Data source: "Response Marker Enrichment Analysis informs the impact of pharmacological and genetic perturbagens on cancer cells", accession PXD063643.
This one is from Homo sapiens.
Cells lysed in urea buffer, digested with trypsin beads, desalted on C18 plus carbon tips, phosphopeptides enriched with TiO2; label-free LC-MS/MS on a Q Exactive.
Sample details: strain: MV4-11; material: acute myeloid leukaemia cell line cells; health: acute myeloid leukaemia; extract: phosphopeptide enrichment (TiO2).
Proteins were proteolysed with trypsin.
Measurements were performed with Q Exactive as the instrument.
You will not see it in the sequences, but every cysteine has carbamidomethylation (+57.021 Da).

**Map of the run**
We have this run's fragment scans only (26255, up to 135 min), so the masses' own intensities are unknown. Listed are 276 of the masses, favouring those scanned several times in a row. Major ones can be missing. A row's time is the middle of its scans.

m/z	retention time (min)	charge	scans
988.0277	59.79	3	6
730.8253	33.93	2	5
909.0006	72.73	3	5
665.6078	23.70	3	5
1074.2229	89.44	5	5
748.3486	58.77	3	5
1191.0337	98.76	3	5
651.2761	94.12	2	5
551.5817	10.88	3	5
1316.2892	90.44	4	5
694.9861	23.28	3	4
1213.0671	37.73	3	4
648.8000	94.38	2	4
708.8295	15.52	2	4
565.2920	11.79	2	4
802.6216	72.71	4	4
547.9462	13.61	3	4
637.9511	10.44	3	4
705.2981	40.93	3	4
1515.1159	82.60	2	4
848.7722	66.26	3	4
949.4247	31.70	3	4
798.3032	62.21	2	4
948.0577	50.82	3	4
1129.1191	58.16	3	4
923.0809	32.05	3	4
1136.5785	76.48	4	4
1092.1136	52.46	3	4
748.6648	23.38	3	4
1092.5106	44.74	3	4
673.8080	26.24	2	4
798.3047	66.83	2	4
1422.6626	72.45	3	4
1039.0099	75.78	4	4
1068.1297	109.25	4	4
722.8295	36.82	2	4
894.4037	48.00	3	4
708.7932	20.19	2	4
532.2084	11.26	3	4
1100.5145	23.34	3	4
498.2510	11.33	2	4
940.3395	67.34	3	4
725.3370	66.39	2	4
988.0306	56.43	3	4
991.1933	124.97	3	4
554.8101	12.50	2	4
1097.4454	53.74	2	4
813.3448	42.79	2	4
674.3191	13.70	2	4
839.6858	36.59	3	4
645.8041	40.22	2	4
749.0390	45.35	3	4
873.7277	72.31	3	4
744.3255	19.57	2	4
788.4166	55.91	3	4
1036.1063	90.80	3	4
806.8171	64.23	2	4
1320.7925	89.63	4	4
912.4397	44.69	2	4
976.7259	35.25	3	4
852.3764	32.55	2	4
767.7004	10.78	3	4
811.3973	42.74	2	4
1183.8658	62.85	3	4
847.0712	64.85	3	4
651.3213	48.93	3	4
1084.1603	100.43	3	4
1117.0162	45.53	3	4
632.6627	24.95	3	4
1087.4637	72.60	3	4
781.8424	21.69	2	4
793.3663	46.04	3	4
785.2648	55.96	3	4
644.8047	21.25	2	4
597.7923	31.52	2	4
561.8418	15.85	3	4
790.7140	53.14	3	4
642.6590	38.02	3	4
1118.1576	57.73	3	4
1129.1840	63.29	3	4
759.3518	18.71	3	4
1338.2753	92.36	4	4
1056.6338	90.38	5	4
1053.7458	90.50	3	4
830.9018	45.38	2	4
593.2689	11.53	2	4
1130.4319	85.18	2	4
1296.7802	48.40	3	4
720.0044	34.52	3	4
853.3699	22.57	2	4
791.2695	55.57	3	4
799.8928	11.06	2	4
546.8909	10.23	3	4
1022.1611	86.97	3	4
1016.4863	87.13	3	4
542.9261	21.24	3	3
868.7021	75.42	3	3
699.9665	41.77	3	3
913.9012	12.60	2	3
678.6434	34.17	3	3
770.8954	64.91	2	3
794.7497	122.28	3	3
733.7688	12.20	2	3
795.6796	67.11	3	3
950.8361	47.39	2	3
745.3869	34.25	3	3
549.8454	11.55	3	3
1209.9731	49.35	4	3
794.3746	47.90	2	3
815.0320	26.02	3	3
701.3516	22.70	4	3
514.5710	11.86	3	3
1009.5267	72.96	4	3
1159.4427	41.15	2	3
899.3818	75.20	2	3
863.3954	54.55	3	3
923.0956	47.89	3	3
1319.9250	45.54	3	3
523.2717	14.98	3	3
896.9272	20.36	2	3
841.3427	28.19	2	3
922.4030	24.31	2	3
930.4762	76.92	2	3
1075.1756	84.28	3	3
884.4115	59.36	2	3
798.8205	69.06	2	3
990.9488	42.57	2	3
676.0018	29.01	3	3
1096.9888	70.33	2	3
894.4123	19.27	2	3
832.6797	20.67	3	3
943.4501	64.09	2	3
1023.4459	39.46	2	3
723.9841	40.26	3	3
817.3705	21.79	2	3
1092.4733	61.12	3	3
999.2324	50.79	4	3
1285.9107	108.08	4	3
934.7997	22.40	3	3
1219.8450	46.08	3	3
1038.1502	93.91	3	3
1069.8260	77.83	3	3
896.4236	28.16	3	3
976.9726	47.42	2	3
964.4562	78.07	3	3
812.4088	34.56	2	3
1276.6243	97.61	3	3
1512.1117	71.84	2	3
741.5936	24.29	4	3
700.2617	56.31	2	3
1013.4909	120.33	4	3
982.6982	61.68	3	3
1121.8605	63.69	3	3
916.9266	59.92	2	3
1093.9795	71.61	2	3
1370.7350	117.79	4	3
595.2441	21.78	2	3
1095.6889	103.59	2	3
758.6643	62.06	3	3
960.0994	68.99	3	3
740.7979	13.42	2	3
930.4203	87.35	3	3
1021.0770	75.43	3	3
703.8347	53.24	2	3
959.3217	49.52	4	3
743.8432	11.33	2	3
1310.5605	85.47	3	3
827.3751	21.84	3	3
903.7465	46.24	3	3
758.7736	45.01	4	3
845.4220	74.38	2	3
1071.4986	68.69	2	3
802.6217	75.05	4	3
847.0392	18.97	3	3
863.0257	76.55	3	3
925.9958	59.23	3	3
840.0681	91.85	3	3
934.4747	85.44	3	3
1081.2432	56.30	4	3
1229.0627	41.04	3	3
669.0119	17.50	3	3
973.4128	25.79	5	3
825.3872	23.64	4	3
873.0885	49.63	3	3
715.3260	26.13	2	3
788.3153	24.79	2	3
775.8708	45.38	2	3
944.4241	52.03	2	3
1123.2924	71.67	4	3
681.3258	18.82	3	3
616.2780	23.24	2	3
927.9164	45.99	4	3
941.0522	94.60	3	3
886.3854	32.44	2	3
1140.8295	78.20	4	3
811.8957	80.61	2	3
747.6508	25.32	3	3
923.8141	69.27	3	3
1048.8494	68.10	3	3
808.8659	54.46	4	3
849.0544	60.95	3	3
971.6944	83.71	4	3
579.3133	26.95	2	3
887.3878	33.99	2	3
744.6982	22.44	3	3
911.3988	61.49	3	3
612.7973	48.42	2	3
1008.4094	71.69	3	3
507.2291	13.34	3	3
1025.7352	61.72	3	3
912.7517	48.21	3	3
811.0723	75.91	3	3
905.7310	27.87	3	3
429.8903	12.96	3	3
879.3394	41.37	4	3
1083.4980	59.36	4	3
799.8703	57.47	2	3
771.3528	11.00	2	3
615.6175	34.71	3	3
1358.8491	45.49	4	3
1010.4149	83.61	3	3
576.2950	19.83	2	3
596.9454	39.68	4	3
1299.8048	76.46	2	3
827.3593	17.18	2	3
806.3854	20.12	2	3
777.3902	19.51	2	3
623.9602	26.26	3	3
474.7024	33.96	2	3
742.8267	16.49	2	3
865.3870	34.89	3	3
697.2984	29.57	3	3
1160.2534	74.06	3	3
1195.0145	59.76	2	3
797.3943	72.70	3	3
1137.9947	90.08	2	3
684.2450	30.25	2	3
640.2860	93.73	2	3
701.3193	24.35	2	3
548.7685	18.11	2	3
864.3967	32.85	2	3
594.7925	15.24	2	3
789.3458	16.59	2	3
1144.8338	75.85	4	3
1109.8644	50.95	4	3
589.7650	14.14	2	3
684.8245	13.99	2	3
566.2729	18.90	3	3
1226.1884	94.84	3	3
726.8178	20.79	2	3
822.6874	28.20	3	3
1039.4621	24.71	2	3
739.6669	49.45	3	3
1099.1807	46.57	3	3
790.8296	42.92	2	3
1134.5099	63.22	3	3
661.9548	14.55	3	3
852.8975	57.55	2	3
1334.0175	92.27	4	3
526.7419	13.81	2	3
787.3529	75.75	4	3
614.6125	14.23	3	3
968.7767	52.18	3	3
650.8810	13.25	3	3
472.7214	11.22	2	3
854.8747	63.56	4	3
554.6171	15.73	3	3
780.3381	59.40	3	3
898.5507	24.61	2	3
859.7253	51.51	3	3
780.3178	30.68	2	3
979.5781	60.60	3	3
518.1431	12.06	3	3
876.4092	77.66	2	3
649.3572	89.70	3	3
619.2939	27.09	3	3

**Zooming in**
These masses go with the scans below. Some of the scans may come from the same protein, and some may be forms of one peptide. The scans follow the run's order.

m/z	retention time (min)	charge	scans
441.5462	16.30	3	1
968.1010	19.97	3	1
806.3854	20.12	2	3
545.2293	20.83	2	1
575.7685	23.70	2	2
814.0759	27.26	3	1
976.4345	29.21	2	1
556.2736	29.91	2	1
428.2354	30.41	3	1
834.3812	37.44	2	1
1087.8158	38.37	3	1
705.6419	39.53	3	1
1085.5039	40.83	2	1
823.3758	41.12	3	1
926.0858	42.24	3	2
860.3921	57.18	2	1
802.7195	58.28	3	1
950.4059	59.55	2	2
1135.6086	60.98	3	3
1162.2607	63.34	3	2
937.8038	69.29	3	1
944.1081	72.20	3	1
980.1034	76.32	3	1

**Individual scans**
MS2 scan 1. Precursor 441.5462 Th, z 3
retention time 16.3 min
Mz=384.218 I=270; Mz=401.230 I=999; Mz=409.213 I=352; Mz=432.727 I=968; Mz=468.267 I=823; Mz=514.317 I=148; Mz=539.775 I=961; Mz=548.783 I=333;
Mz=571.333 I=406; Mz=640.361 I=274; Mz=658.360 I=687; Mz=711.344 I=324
Interpretation: RPFLGSHS[Phospho]VDK (moderate, 70%); else RPFLGS[Phospho]HSVDK (very weak, 30%)
From: Protein PEAK3 (PEAK3, Q6ZS72)
Identified fragments, taking the likeliest candidate:
b3+: 401.230
b8-H3PO4++: 432.727
b4+: 514.317
b10-H3PO4++: 539.775
b5+: 571.333
b6-H2O+: 640.361
b6+: 658.360
y7-H3PO4+: 711.344

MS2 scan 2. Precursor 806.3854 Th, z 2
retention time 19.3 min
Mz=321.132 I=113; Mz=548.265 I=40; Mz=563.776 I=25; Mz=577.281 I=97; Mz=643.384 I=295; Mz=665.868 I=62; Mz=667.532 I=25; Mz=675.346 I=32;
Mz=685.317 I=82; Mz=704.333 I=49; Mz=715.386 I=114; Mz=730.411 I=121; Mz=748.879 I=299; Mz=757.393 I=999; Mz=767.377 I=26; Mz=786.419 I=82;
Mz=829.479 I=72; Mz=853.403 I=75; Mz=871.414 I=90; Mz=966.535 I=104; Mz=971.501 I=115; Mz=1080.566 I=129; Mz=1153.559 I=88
Interpretation: S[Phospho]NHLNHVSPGQLTK (very strong, 99%)
From: Cyclin-Y-like protein 1 (CCNYL1, Q8N7R7)
Identified fragments:
b3-H3PO4+: 321.132
b5-H3PO4+: 548.265
b11-H3PO4++: 577.281
y6+: 643.384
y12++: 665.868
b6-H3PO4+: 685.317
y7+: 730.411
precursor-H3PO4++: 757.393
y8+: 829.479
b8-H3PO4+: 871.414
y9+: 966.535
y10+: 1080.566
b11-H3PO4+: 1153.559

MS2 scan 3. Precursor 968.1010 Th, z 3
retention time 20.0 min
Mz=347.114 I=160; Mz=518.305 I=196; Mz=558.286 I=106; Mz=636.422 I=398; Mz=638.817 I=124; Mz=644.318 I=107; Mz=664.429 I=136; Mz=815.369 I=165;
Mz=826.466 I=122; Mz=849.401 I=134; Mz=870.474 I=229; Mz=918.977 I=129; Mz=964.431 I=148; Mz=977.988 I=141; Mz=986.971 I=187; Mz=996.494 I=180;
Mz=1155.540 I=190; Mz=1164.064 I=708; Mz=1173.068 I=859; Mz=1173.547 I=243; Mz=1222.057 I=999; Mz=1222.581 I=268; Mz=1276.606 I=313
Interpretation: LSSGDPSTSPSLSQTT[Phospho]PSKDTDDQSRK (weak, 40%); else LSSGDPSTSPS[Phospho]LSQTTPSKDTDDQSRK (very weak, 15%); else LSSGDPSTSPSLS[Phospho]QTTPSKDTDDQSRK (very weak, 15%); else LSSGDPSTS[Phospho]PSLSQTTPSKDTDDQSRK (very weak, 10%)
From: Protein phosphatase EYA3 (EYA3, Q99504), if the peptide is right
Identified fragments, taking the likeliest candidate:
y4+: 518.305
y11++: 638.817
y7+: 849.401
y8+: 964.431
y18-H3PO4++: 986.971
y22-H3PO4++: 1173.068
y21++: 1173.547
y22++: 1222.057
y11+: 1276.606

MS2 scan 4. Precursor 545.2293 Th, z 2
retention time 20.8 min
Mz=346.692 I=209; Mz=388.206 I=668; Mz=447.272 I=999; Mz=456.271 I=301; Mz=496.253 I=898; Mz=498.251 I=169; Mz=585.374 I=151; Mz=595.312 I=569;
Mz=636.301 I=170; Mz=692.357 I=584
Interpretation: SET[Phospho]PPHWR (strong, 90%); else S[Phospho]ETPPHWR (very weak, 10%)
From: Peptidyl-prolyl cis-trans isomerase G (PPIG, Q13427)
Identified fragments, taking the likeliest candidate:
y6-H3PO4++: 388.206
y3+: 498.251
y4+: 595.312
y5+: 692.357

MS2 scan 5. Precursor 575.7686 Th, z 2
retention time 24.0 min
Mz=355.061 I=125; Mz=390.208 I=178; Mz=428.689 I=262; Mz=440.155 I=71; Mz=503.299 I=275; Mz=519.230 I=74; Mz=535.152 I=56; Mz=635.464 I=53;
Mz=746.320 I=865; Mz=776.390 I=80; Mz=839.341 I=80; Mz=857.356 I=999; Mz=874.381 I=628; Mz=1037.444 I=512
Interpretation: IYQY[Phospho]IQSR (strong, 95%)
From: Dual specificity tyrosine-phosphorylation-regulated kinase 1A (DYRK1A, Q13627) (or a close relative)
Identified fragments:
y3+: 390.208
y6-H2O++: 428.689
y4+: 503.299
y7++: 519.230
y5+: 746.320
y6-NH3+: 857.356
y6+: 874.381
y7+: 1037.444

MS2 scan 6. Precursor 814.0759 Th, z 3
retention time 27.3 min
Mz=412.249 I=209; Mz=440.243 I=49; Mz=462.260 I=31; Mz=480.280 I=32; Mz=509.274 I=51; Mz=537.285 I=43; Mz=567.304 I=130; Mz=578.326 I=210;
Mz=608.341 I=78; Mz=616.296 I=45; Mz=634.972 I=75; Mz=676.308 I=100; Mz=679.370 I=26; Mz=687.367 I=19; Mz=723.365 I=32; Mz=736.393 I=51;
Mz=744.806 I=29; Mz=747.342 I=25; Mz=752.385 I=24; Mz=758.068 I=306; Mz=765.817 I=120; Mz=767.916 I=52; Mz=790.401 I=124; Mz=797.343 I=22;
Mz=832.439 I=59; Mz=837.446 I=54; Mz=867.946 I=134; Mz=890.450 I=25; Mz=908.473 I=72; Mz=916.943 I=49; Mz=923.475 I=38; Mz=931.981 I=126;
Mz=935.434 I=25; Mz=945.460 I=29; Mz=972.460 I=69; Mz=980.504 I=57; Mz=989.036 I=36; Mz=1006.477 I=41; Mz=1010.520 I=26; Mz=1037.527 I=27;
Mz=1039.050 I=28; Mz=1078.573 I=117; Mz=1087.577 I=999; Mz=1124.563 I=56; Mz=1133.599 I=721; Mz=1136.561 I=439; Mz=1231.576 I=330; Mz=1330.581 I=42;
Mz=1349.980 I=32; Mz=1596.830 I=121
Interpretation: APPTLQAETATKPQATSAPS[Phospho]PAPK (very strong, 99%)
From: Nuclear envelope pore membrane protein POM 121C (POM121C, A8CG34) (or a close relative)
Identified fragments:
y4+: 412.249
b5+: 480.280
y12-H3PO4++: 567.304
y6-H3PO4+: 578.326
b6+: 608.341
y12++: 616.296
y6+: 676.308
b7+: 679.370
y8-H3PO4+: 736.393
y7+: 747.342
y16-H3PO4++: 767.916
b8-H2O+: 790.401
y17-H3PO4++: 832.439
y9-H3PO4+: 837.446
y18-H3PO4++: 867.946
y10-H3PO4+: 908.473
y18++: 916.943
y19-H3PO4++: 931.981
y9+: 935.434
y19-NH3++: 972.460
b10+: 980.504
y10+: 1006.477
y20++: 1037.527
y21-H3PO4++: 1039.050
y22-H3PO4++: 1087.577
y12-H3PO4+: 1133.599
y22++: 1136.561
y12+: 1231.576

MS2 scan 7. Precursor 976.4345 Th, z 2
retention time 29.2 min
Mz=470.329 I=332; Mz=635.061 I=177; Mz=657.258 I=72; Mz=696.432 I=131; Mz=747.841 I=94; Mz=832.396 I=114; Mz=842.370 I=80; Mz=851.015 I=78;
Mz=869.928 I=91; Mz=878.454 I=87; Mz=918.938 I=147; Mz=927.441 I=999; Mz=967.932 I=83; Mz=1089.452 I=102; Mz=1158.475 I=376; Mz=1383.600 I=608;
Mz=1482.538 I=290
Interpretation: DSSPASGTDRDS[Phospho]PEPLLK (strong, 90%)
From: Homeobox protein HMX3 (HMX3, A6NHT5)
Identified fragments:
y4+: 470.329
y6+: 696.432
y13++: 747.841
y17-H3PO4++: 869.928
y17++: 918.938
precursor-H3PO4++: 927.441
precursor-NH3++: 967.932
b11+: 1089.452
b12-H3PO4+: 1158.475
b14+: 1482.538

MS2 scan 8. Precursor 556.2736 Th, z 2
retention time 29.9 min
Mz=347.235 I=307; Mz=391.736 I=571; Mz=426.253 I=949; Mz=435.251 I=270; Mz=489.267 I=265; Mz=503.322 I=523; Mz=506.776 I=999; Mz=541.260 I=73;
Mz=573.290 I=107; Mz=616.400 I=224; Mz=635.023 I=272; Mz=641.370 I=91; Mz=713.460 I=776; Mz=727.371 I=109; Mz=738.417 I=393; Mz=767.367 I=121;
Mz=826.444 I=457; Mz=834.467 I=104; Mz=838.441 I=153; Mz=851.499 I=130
Interpretation: SGSS[Phospho]PLGVVTK (moderate, 80%); else SGS[Phospho]SPLGVVTK (very weak, 15%)
From: Zinc finger protein 516 (ZNF516, Q92618)
Identified fragments, taking the likeliest candidate:
y3+: 347.235
y8-H3PO4++: 391.736
y9-H3PO4++: 435.251
y5+: 503.322
y6+: 616.400
y7+: 713.460

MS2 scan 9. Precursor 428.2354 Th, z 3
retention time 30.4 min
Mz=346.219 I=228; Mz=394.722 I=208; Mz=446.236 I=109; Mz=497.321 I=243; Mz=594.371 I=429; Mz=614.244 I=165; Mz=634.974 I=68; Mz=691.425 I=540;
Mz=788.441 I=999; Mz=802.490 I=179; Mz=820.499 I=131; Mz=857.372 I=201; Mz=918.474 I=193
Interpretation: TLIPS[Phospho]PPPRPK (weak, 60%); else T[Phospho]LIPSPPPRPK (very weak, 30%)
From: ADP-ribosylation factor-binding protein GGA3 (GGA3, Q9NZ52)
Identified fragments, taking the likeliest candidate:
y6++: 346.219
y4+: 497.321
y5+: 594.371
y6+: 691.425

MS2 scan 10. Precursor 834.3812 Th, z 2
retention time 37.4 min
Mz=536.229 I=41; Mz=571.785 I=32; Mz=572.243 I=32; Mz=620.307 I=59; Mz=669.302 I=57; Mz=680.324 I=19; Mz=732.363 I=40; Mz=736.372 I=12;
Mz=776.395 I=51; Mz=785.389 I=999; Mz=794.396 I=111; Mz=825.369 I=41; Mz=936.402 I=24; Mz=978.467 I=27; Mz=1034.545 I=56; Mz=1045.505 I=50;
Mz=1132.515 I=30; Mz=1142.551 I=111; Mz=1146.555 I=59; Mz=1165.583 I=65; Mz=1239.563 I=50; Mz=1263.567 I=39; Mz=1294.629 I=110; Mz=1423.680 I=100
Interpretation: LPRLS[Phospho]CEPVMEEK (very strong, 99%)
From: Cdc42 effector protein 3 (CDC42EP3, Q9UKI2)
Identified fragments:
y4+: 536.229
y11-H3PO4++: 680.324
y6+: 732.363
precursor-H3PO4++: 785.389
precursor-H2O++: 825.369
b7+: 936.402
b9-H3PO4+: 1034.545
b9+: 1132.515
b10-H3PO4+: 1165.583
b10+: 1263.567
b11-H3PO4+: 1294.629
b12-H3PO4+: 1423.680

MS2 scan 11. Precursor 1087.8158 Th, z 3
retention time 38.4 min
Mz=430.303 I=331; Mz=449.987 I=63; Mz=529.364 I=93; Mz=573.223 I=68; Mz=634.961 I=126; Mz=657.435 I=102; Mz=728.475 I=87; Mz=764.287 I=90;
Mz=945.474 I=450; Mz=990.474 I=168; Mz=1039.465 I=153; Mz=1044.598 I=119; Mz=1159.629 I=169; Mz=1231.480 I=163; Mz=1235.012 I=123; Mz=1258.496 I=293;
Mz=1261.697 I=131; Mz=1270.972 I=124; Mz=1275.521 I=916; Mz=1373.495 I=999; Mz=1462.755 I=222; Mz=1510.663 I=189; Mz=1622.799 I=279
Interpretation: S[Phospho]QQSSGRTSGSDDPGICSNTDSTQAQVLLGK (very weak, 25%); else SQQS[Phospho]SGRTSGSDDPGICSNTDSTQAQVLLGK (very weak, 15%); else SQQSS[Phospho]GRTSGSDDPGICSNTDSTQAQVLLGK (very weak, 15%); else SQQSSGRTSGS[Phospho]DDPGICSNTDSTQAQVLLGK (very weak, 15%)
From: EH domain-binding protein 1 (EHBP1, Q8NDI1), if the peptide is right
Identified fragments, taking the likeliest candidate:
y4+: 430.303
y5+: 529.364
y6+: 657.435
y7+: 728.475
b15++: 764.287
y10+: 1044.598
y11+: 1159.629
b24-H2O++: 1258.496
b13-H3PO4+: 1275.521
b13+: 1373.495

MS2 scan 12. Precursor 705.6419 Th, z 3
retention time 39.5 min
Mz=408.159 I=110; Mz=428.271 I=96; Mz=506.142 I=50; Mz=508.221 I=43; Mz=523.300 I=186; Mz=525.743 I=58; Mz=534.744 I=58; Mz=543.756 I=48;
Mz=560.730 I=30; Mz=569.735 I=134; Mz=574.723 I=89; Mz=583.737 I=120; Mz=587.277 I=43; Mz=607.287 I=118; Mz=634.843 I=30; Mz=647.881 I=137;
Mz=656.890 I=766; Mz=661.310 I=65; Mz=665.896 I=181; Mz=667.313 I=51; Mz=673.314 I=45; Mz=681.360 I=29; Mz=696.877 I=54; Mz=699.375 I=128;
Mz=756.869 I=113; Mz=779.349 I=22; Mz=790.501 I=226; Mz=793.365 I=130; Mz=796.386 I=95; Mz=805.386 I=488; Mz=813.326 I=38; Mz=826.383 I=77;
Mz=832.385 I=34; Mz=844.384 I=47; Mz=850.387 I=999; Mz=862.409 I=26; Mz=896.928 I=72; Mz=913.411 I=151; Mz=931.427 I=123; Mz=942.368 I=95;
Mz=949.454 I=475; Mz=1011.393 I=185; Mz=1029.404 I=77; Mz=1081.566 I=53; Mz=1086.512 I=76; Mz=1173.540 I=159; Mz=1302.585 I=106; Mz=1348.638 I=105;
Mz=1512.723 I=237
Interpretation: HSS[Phospho]NPPLESHVGWVMDSR (weak, 55%); else HS[Phospho]SNPPLESHVGWVMDSR (weak, 40%)
From: La-related protein 1 (LARP1, Q6PKG0)
Identified fragments, taking the likeliest candidate:
b4-H3PO4+: 408.159
b4+: 506.142
y4+: 508.221
b10-H3PO4++: 534.744
y9++: 543.756
b10-H2O++: 574.723
b10++: 583.737
y10++: 587.277
y5+: 607.287
y13++: 756.869
y6+: 793.365
y14-H2O++: 796.386
y14++: 805.386
b7+: 813.326
y7-H2O+: 832.385
b8-H3PO4+: 844.384
y7+: 850.387
y15++: 862.409
y16-H3PO4++: 896.928
b9-H3PO4+: 931.427
b8+: 942.368
y8+: 949.454
b9-H2O+: 1011.393
b9+: 1029.404
y9+: 1086.512
y10+: 1173.540
y11+: 1302.585
y13+: 1512.723

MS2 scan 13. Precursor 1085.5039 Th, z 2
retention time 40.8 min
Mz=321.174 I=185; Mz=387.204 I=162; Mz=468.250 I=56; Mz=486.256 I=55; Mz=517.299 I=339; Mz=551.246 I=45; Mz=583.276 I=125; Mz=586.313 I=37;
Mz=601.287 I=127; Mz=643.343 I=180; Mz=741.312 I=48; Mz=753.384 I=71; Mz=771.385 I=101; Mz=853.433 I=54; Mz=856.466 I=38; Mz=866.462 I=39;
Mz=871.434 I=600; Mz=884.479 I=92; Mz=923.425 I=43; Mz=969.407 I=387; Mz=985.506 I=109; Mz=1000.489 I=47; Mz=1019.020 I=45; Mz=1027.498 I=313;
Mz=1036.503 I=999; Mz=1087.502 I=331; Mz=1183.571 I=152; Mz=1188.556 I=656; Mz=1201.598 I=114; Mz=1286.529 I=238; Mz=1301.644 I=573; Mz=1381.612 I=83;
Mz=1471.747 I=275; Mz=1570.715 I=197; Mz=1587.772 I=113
Interpretation: EKEVDGLLTSEPMGS[Phospho]PVSSK (very strong, 98%)
From: Ataxin-2-like protein (ATXN2L, Q8WWM7)
Identified fragments:
y3+: 321.174
b4-H2O+: 468.250
b4+: 486.256
y5+: 517.299
b5-H2O+: 583.276
y6-H3PO4+: 586.313
b5+: 601.287
y7-H3PO4+: 643.343
y7+: 741.312
b7-H2O+: 753.384
b7+: 771.385
b8-H2O+: 866.462
y9-H3PO4+: 871.434
b8+: 884.479
y9+: 969.407
b9+: 985.506
y10-H3PO4+: 1000.489
precursor-H3PO4++: 1036.503
y11-H3PO4+: 1087.502
b11-H2O+: 1183.571
y12-H3PO4+: 1188.556
b11+: 1201.598
y12+: 1286.529
y13-H3PO4+: 1301.644
y13-H2O+: 1381.612
y15-H3PO4+: 1471.747

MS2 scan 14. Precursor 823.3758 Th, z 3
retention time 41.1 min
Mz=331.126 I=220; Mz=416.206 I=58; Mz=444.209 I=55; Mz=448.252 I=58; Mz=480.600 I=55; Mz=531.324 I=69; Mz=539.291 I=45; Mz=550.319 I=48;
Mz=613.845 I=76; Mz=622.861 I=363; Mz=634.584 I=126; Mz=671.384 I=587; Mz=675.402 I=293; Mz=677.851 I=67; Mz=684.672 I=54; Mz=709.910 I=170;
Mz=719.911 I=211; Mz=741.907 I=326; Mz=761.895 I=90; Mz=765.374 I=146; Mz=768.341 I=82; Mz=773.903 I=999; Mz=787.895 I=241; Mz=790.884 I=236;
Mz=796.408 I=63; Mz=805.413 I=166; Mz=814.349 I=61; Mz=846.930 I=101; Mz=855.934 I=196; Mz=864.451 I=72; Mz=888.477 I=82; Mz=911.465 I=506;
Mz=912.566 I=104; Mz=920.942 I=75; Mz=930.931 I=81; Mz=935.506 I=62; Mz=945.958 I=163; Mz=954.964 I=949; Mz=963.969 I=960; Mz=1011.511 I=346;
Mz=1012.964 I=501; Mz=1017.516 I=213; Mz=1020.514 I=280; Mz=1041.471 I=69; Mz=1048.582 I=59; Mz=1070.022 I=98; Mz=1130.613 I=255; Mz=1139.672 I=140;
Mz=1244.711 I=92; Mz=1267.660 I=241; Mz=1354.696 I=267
Interpretation: GSDALSETSS[Phospho]VSHIEDLEKVER (moderate, 80%); else GSDALSETS[Phospho]SVSHIEDLEKVER (very weak, 15%)
From: Pyridoxal-dependent decarboxylase domain-containing protein 1 (PDXDC1, Q6P996)
Identified fragments, taking the likeliest candidate:
b4+: 331.126
b5+: 444.209
y4+: 531.324
y11++: 677.851
y13-H3PO4++: 761.895
y14-H3PO4++: 805.413
y15-H3PO4++: 855.934
y7+: 888.477
y17-H3PO4++: 963.969
y17++: 1012.964
y8+: 1017.516
y18-H3PO4++: 1020.514
y9+: 1130.613
y10+: 1267.660
y11+: 1354.696

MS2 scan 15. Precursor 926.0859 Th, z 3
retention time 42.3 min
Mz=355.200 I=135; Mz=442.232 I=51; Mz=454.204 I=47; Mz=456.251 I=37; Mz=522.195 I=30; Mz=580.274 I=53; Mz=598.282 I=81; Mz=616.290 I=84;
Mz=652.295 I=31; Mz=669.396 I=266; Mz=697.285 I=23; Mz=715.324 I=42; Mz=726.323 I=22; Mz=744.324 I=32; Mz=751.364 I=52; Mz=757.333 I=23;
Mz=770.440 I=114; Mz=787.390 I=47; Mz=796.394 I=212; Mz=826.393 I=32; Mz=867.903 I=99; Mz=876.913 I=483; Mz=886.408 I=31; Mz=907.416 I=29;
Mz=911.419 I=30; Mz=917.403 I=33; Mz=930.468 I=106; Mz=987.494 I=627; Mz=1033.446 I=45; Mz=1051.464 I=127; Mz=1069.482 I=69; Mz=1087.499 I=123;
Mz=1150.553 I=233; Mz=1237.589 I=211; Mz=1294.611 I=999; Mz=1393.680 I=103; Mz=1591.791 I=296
Interpretation: TASISSS[Phospho]PSEGTPTVGSYGCTPQSLPK (very weak, 25%); else TAS[Phospho]ISSSPSEGTPTVGSYGCTPQSLPK (very weak, 25%); else T[Phospho]ASISSSPSEGTPTVGSYGCTPQSLPK (very weak, 20%); else TASIS[Phospho]SSPSEGTPTVGSYGCTPQSLPK (very weak, 10%)
From: La-related protein 1 (LARP1, Q6PKG0), if the peptide is right
Identified fragments, taking the likeliest candidate:
b4-H2O+: 355.200
b5-H2O+: 442.232
b7-H3PO4+: 616.290
y6+: 669.396
y7+: 770.440
y15-H2O++: 787.390
y15++: 796.394
y8+: 930.468
y9+: 987.494
b12-H3PO4+: 1087.499
y10+: 1150.553
y11+: 1237.589
y12+: 1294.611
y13+: 1393.680
y15+: 1591.791

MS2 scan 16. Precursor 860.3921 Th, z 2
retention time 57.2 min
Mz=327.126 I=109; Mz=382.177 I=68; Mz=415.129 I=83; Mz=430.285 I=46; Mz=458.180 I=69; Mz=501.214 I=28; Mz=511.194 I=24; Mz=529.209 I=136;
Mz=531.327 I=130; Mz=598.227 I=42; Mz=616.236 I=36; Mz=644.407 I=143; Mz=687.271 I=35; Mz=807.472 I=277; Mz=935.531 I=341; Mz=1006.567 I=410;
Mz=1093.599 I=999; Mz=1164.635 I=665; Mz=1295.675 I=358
Interpretation: AS[Phospho]GEMASAQYITAALR (very strong, 99%)
From: Ubiquitin carboxyl-terminal hydrolase 14 (USP14, P54578)
Identified fragments:
b4-H3PO4+: 327.126
b6-H3PO4+: 529.209
y5+: 531.327
b7-H3PO4+: 616.236
y6+: 644.407
b8-H3PO4+: 687.271
y7+: 807.472
y8+: 935.531
y9+: 1006.567
y10+: 1093.599
y11+: 1164.635
y12+: 1295.675

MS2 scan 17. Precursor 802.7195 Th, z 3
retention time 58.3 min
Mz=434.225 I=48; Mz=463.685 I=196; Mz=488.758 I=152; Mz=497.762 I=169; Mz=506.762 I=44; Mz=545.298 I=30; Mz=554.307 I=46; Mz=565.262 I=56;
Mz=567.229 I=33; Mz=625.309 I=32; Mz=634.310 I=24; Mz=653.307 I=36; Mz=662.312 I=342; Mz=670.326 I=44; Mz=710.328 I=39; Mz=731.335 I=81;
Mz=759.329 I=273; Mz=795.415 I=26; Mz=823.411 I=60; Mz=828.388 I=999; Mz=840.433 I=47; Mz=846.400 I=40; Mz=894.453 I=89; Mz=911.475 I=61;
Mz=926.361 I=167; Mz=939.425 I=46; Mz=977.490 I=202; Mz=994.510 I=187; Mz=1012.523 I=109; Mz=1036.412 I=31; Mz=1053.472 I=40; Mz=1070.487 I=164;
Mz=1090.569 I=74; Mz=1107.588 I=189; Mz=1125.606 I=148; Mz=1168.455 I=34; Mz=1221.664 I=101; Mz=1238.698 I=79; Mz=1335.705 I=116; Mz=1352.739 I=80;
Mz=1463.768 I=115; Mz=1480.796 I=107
Interpretation: QGAIYHGLATLLNQPS[Phospho]PMMQR (very strong, 99%)
From: Afadin (AFDN, P55196)
Identified fragments:
y3+: 434.225
y7++: 463.685
b10-H2O++: 497.762
b10++: 506.762
b11-H2O++: 554.307
y4+: 565.262
b6-NH3+: 653.307
y5+: 662.312
b6+: 670.326
b7-NH3+: 710.328
y6-H3PO4+: 731.335
b8-NH3+: 823.411
y7-H3PO4+: 828.388
b8+: 840.433
b9-NH3+: 894.453
b9+: 911.475
y7+: 926.361
b10-H2O+: 994.510
b10+: 1012.523
y8-H2O+: 1036.412
y9-H3PO4+: 1070.487
y20-H3PO4++: 1090.569
b11-H2O+: 1107.588
b11+: 1125.606
y9+: 1168.455
b12-NH3+: 1221.664
b12+: 1238.698
b13-NH3+: 1335.705
b13+: 1352.739
b14-NH3+: 1463.768
b14+: 1480.796

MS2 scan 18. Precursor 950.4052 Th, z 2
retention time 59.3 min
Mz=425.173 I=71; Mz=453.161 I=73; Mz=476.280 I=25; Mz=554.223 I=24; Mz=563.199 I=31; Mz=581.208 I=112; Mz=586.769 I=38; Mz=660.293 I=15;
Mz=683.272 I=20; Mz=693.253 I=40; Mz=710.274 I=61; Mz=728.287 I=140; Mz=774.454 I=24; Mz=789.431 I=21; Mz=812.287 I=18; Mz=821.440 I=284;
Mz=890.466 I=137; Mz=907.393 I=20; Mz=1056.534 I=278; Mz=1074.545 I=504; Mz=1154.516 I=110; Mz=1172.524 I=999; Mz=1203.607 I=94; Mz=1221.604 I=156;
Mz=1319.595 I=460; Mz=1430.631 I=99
Interpretation: SSDYQFPSS[Phospho]PFTDTLK (strong, 85%); else SSDYQFPS[Phospho]SPFTDTLK (very weak, 5%)
From: Protein TASOR (TASOR, Q9UK61)
Identified fragments, taking the likeliest candidate:
b4+: 453.161
int DYQF: 554.223
y10++: 586.769
y11++: 660.293
b6-H2O+: 710.274
b6+: 728.287
y7+: 821.440
y8-H3PO4+: 890.466
y10-H3PO4+: 1074.545
y10-H2O+: 1154.516
y10+: 1172.524
y11-H3PO4+: 1221.604
y11+: 1319.595
y12-NH3+: 1430.631

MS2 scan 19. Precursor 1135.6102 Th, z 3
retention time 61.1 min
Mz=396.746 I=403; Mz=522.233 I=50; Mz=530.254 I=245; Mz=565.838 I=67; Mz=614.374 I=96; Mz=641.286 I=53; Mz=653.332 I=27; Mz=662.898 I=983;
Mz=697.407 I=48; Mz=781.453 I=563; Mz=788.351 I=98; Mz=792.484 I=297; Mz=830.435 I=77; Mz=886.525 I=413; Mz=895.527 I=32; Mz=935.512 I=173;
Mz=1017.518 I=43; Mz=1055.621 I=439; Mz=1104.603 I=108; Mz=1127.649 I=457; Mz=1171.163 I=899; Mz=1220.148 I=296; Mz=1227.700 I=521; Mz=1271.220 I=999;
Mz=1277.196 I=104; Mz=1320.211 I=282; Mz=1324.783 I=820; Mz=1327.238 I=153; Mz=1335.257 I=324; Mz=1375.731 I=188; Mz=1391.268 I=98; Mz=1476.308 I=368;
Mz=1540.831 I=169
Interpretation: ILEGPQQSLSGSPLQPIPAS[Phospho]PPPQIPPGLRPR (strong, 90%)
From: DNA-directed RNA polymerase I subunit RPA34 (POLR1G, O15446)
Identified fragments:
y7++: 396.746
y10++: 565.838
y11++: 614.374
y12++: 662.898
y13-H3PO4++: 697.407
y15-H3PO4++: 781.453
y7+: 792.484
y15++: 830.435
y17-H3PO4++: 886.525
y17++: 935.512
y20-H3PO4++: 1055.621
y20++: 1104.603
y22-H3PO4++: 1127.649
y23-H3PO4++: 1171.163
y23++: 1220.148
y24-H3PO4++: 1227.700
y25-H3PO4++: 1271.220
y25++: 1320.211
y12+: 1324.783
y26-H3PO4++: 1335.257
y26-NH3++: 1375.731
y29-H3PO4++: 1476.308
y30-H3PO4++: 1540.831

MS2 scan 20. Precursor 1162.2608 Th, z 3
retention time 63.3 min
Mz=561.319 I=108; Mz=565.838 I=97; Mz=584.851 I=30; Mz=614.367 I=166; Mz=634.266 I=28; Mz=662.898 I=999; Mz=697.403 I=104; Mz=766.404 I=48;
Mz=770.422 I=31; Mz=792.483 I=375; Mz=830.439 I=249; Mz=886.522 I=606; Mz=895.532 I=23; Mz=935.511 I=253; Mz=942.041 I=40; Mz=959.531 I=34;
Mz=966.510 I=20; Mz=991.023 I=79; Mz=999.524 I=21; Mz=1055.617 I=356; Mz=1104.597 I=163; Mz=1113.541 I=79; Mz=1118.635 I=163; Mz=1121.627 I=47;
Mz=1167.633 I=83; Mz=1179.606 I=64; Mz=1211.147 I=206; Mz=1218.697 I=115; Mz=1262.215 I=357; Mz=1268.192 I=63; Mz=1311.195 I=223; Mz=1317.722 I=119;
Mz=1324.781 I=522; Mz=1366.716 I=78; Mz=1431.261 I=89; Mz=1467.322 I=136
Against scan 19, this peptide measures about 79.95 Da heavier. The peaks in common include that scan's y7+, y10++, y11++, y12+, y12++, y15++, y17++ and y20++.
Interpretation: ILEGPQQSLSGS[Phospho]PLQPIPAS[Phospho]PPPQIPPGLRPR (moderate, 80%); else ILEGPQQSLS[Phospho]GSPLQPIPAS[Phospho]PPPQIPPGLRPR (very weak, 5%)
From: DNA-directed RNA polymerase I subunit RPA34 (POLR1G, O15446)
Identified fragments, taking the likeliest candidate:
y10++: 565.838
y11++: 614.367
y12++: 662.898
y13-H3PO4++: 697.403
b7+: 766.404
y7+: 792.483
y15++: 830.439
y17-H3PO4++: 886.522
y17++: 935.511
b9+: 966.510
y18-NH3++: 991.023
y18++: 999.524
y20-H3PO4++: 1055.617
y20++: 1104.597
y22-H3PO4++: 1167.633
b12-H3PO4+: 1179.606
y23-H3PO4++: 1211.147
y25-H3PO4++: 1311.195
y12+: 1324.781

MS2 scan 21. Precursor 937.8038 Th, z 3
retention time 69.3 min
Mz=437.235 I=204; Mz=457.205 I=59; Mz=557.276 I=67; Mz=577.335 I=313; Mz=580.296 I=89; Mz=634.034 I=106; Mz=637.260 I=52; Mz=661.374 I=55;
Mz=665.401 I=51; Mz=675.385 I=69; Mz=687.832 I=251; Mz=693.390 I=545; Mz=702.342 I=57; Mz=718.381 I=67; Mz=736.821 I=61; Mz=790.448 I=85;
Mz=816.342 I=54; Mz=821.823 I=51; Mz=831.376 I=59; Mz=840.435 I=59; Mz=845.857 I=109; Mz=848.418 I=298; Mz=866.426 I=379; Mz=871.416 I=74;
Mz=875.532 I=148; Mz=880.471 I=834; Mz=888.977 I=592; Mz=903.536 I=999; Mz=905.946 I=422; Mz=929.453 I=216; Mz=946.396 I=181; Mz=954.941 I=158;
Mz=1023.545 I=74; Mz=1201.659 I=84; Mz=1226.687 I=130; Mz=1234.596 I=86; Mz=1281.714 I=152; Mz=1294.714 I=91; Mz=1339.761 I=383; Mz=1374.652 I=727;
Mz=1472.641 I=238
Interpretation: HLLTDLPLPPELPGGDLSPPDS[Phospho]PEPK (weak, 50%); else HLLTDLPLPPELPGGDLS[Phospho]PPDSPEPK (weak, 40%)
From: Cyclin-dependent kinase 12 (CDK12, Q9NYV4)
Identified fragments, taking the likeliest candidate:
y5+: 637.260
b12-H2O++: 661.374
a6+: 665.401
b6-H2O+: 675.385
y14-H3PO4++: 687.832
b6+: 693.390
y14++: 736.821
b7+: 790.448
y8-H3PO4+: 848.418
a8+: 875.532
b8+: 903.536
y18-H3PO4++: 905.946
y8+: 946.396
y18++: 954.941
b11+: 1226.687
b12+: 1339.761
y14-H3PO4+: 1374.652
y14+: 1472.641

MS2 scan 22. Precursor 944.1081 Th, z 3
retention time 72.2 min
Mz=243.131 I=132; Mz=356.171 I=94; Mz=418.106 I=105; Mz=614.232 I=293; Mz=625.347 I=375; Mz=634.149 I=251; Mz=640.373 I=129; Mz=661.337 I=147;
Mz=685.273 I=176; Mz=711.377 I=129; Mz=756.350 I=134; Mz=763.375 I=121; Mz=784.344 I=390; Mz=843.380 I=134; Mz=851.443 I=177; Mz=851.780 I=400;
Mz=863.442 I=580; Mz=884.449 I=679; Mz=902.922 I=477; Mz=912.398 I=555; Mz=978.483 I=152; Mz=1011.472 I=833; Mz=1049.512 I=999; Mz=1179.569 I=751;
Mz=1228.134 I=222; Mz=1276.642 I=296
Interpretation: [Acetyl]-AHS[Phospho]PVAVQVPGM[Oxidation]QNNIADPEELFTK (strong, 90%)
From: Serine/threonine-protein kinase 26 (STK26, Q9P289)
Identified fragments:
b3+: 418.106
b5+: 614.232
b6+: 685.273
b7+: 784.344
y7+: 863.442
b8+: 912.398
y8+: 978.483
b9+: 1011.472
y9+: 1049.512
y11+: 1276.642

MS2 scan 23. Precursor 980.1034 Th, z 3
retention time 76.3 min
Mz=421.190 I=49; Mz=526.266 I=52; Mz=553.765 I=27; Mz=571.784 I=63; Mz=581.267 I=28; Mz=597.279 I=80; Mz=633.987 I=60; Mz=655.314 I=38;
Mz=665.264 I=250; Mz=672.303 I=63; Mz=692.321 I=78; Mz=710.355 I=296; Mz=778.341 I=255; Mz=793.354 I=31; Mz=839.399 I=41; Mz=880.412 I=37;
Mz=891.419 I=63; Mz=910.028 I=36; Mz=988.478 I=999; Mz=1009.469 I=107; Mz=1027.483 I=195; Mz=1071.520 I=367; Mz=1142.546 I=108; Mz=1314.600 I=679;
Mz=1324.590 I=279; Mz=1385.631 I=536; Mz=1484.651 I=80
Interpretation: PSPSPMIESTPMSIAGDAT[Phospho]PLLDEMDR (very strong, 99%)
From: Transcription elongation factor SPT6 (SUPT6H, Q7KZ85)
Identified fragments:
y3+: 421.190
y10-H3PO4++: 571.784
b6+: 597.279
int PSPMIE: 655.314
y5+: 665.264
b7+: 710.355
y6+: 778.341
b8+: 839.399
y7+: 891.419
y8+: 988.478
b10-H2O+: 1009.469
b10+: 1027.483
y9-H3PO4+: 1071.520
y10-H3PO4+: 1142.546
y12-H3PO4+: 1314.600
b13-H2O+: 1324.590
y13-H3PO4+: 1385.631

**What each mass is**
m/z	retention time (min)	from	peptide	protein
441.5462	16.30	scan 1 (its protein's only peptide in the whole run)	RPFLGSHS[Phospho]VDK (site uncertain)	PEAK3 (rests on one peptide)
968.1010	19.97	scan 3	LSSGDPSTSPSLSQTT[Phospho]PSKDTDDQSRK (only a guess)	EYA3, if the peptide is right
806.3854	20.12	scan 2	S[Phospho]NHLNHVSPGQLTK	CCNYL1
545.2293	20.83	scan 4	SET[Phospho]PPHWR (site uncertain)	PPIG
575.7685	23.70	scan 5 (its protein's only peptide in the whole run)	IYQY[Phospho]IQSR	DYRK1A (or a close relative) (rests on one peptide)
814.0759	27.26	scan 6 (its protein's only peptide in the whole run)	APPTLQAETATKPQATSAPS[Phospho]PAPK	POM121C (or a close relative) (rests on one peptide)
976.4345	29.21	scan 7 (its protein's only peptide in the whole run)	DSSPASGTDRDS[Phospho]PEPLLK	HMX3 (rests on one peptide)
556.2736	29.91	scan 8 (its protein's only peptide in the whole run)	SGSS[Phospho]PLGVVTK (site uncertain)	ZNF516 (rests on one peptide)
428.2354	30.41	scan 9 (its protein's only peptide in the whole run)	TLIPS[Phospho]PPPRPK (site uncertain)	GGA3 (rests on one peptide)
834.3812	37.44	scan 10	LPRLS[Phospho]CEPVMEEK	CDC42EP3
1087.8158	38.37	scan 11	S[Phospho]QQSSGRTSGSDDPGICSNTDSTQAQVLLGK (only a guess)	EHBP1, if the peptide is right
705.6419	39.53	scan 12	HSS[Phospho]NPPLESHVGWVMDSR (site uncertain)	LARP1
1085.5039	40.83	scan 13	EKEVDGLLTSEPMGS[Phospho]PVSSK	ATXN2L
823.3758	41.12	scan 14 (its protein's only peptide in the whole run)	GSDALSETSS[Phospho]VSHIEDLEKVER (site uncertain)	PDXDC1 (rests on one peptide)
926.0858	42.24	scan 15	TASISSS[Phospho]PSEGTPTVGSYGCTPQSLPK (only a guess)	LARP1, if the peptide is right
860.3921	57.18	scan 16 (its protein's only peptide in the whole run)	AS[Phospho]GEMASAQYITAALR	USP14 (rests on one peptide)
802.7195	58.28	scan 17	QGAIYHGLATLLNQPS[Phospho]PMMQR	AFDN
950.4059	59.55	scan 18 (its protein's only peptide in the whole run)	SSDYQFPSS[Phospho]PFTDTLK (site uncertain)	TASOR (rests on one peptide)
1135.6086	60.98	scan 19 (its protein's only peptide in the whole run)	ILEGPQQSLSGSPLQPIPAS[Phospho]PPPQIPPGLRPR	POLR1G (rests on one peptide)
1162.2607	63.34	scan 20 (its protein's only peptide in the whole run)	ILEGPQQSLSGS[Phospho]PLQPIPAS[Phospho]PPPQIPPGLRPR (site uncertain)	POLR1G (rests on one peptide)
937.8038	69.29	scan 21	HLLTDLPLPPELPGGDLSPPDS[Phospho]PEPK (site uncertain)	CDK12
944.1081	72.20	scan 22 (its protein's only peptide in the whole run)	[Acetyl]-AHS[Phospho]PVAVQVPGM[Oxidation]QNNIADPEELFTK	STK26 (rests on one peptide)
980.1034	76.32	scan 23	PSPSPMIESTPMSIAGDAT[Phospho]PLLDEMDR	SUPT6H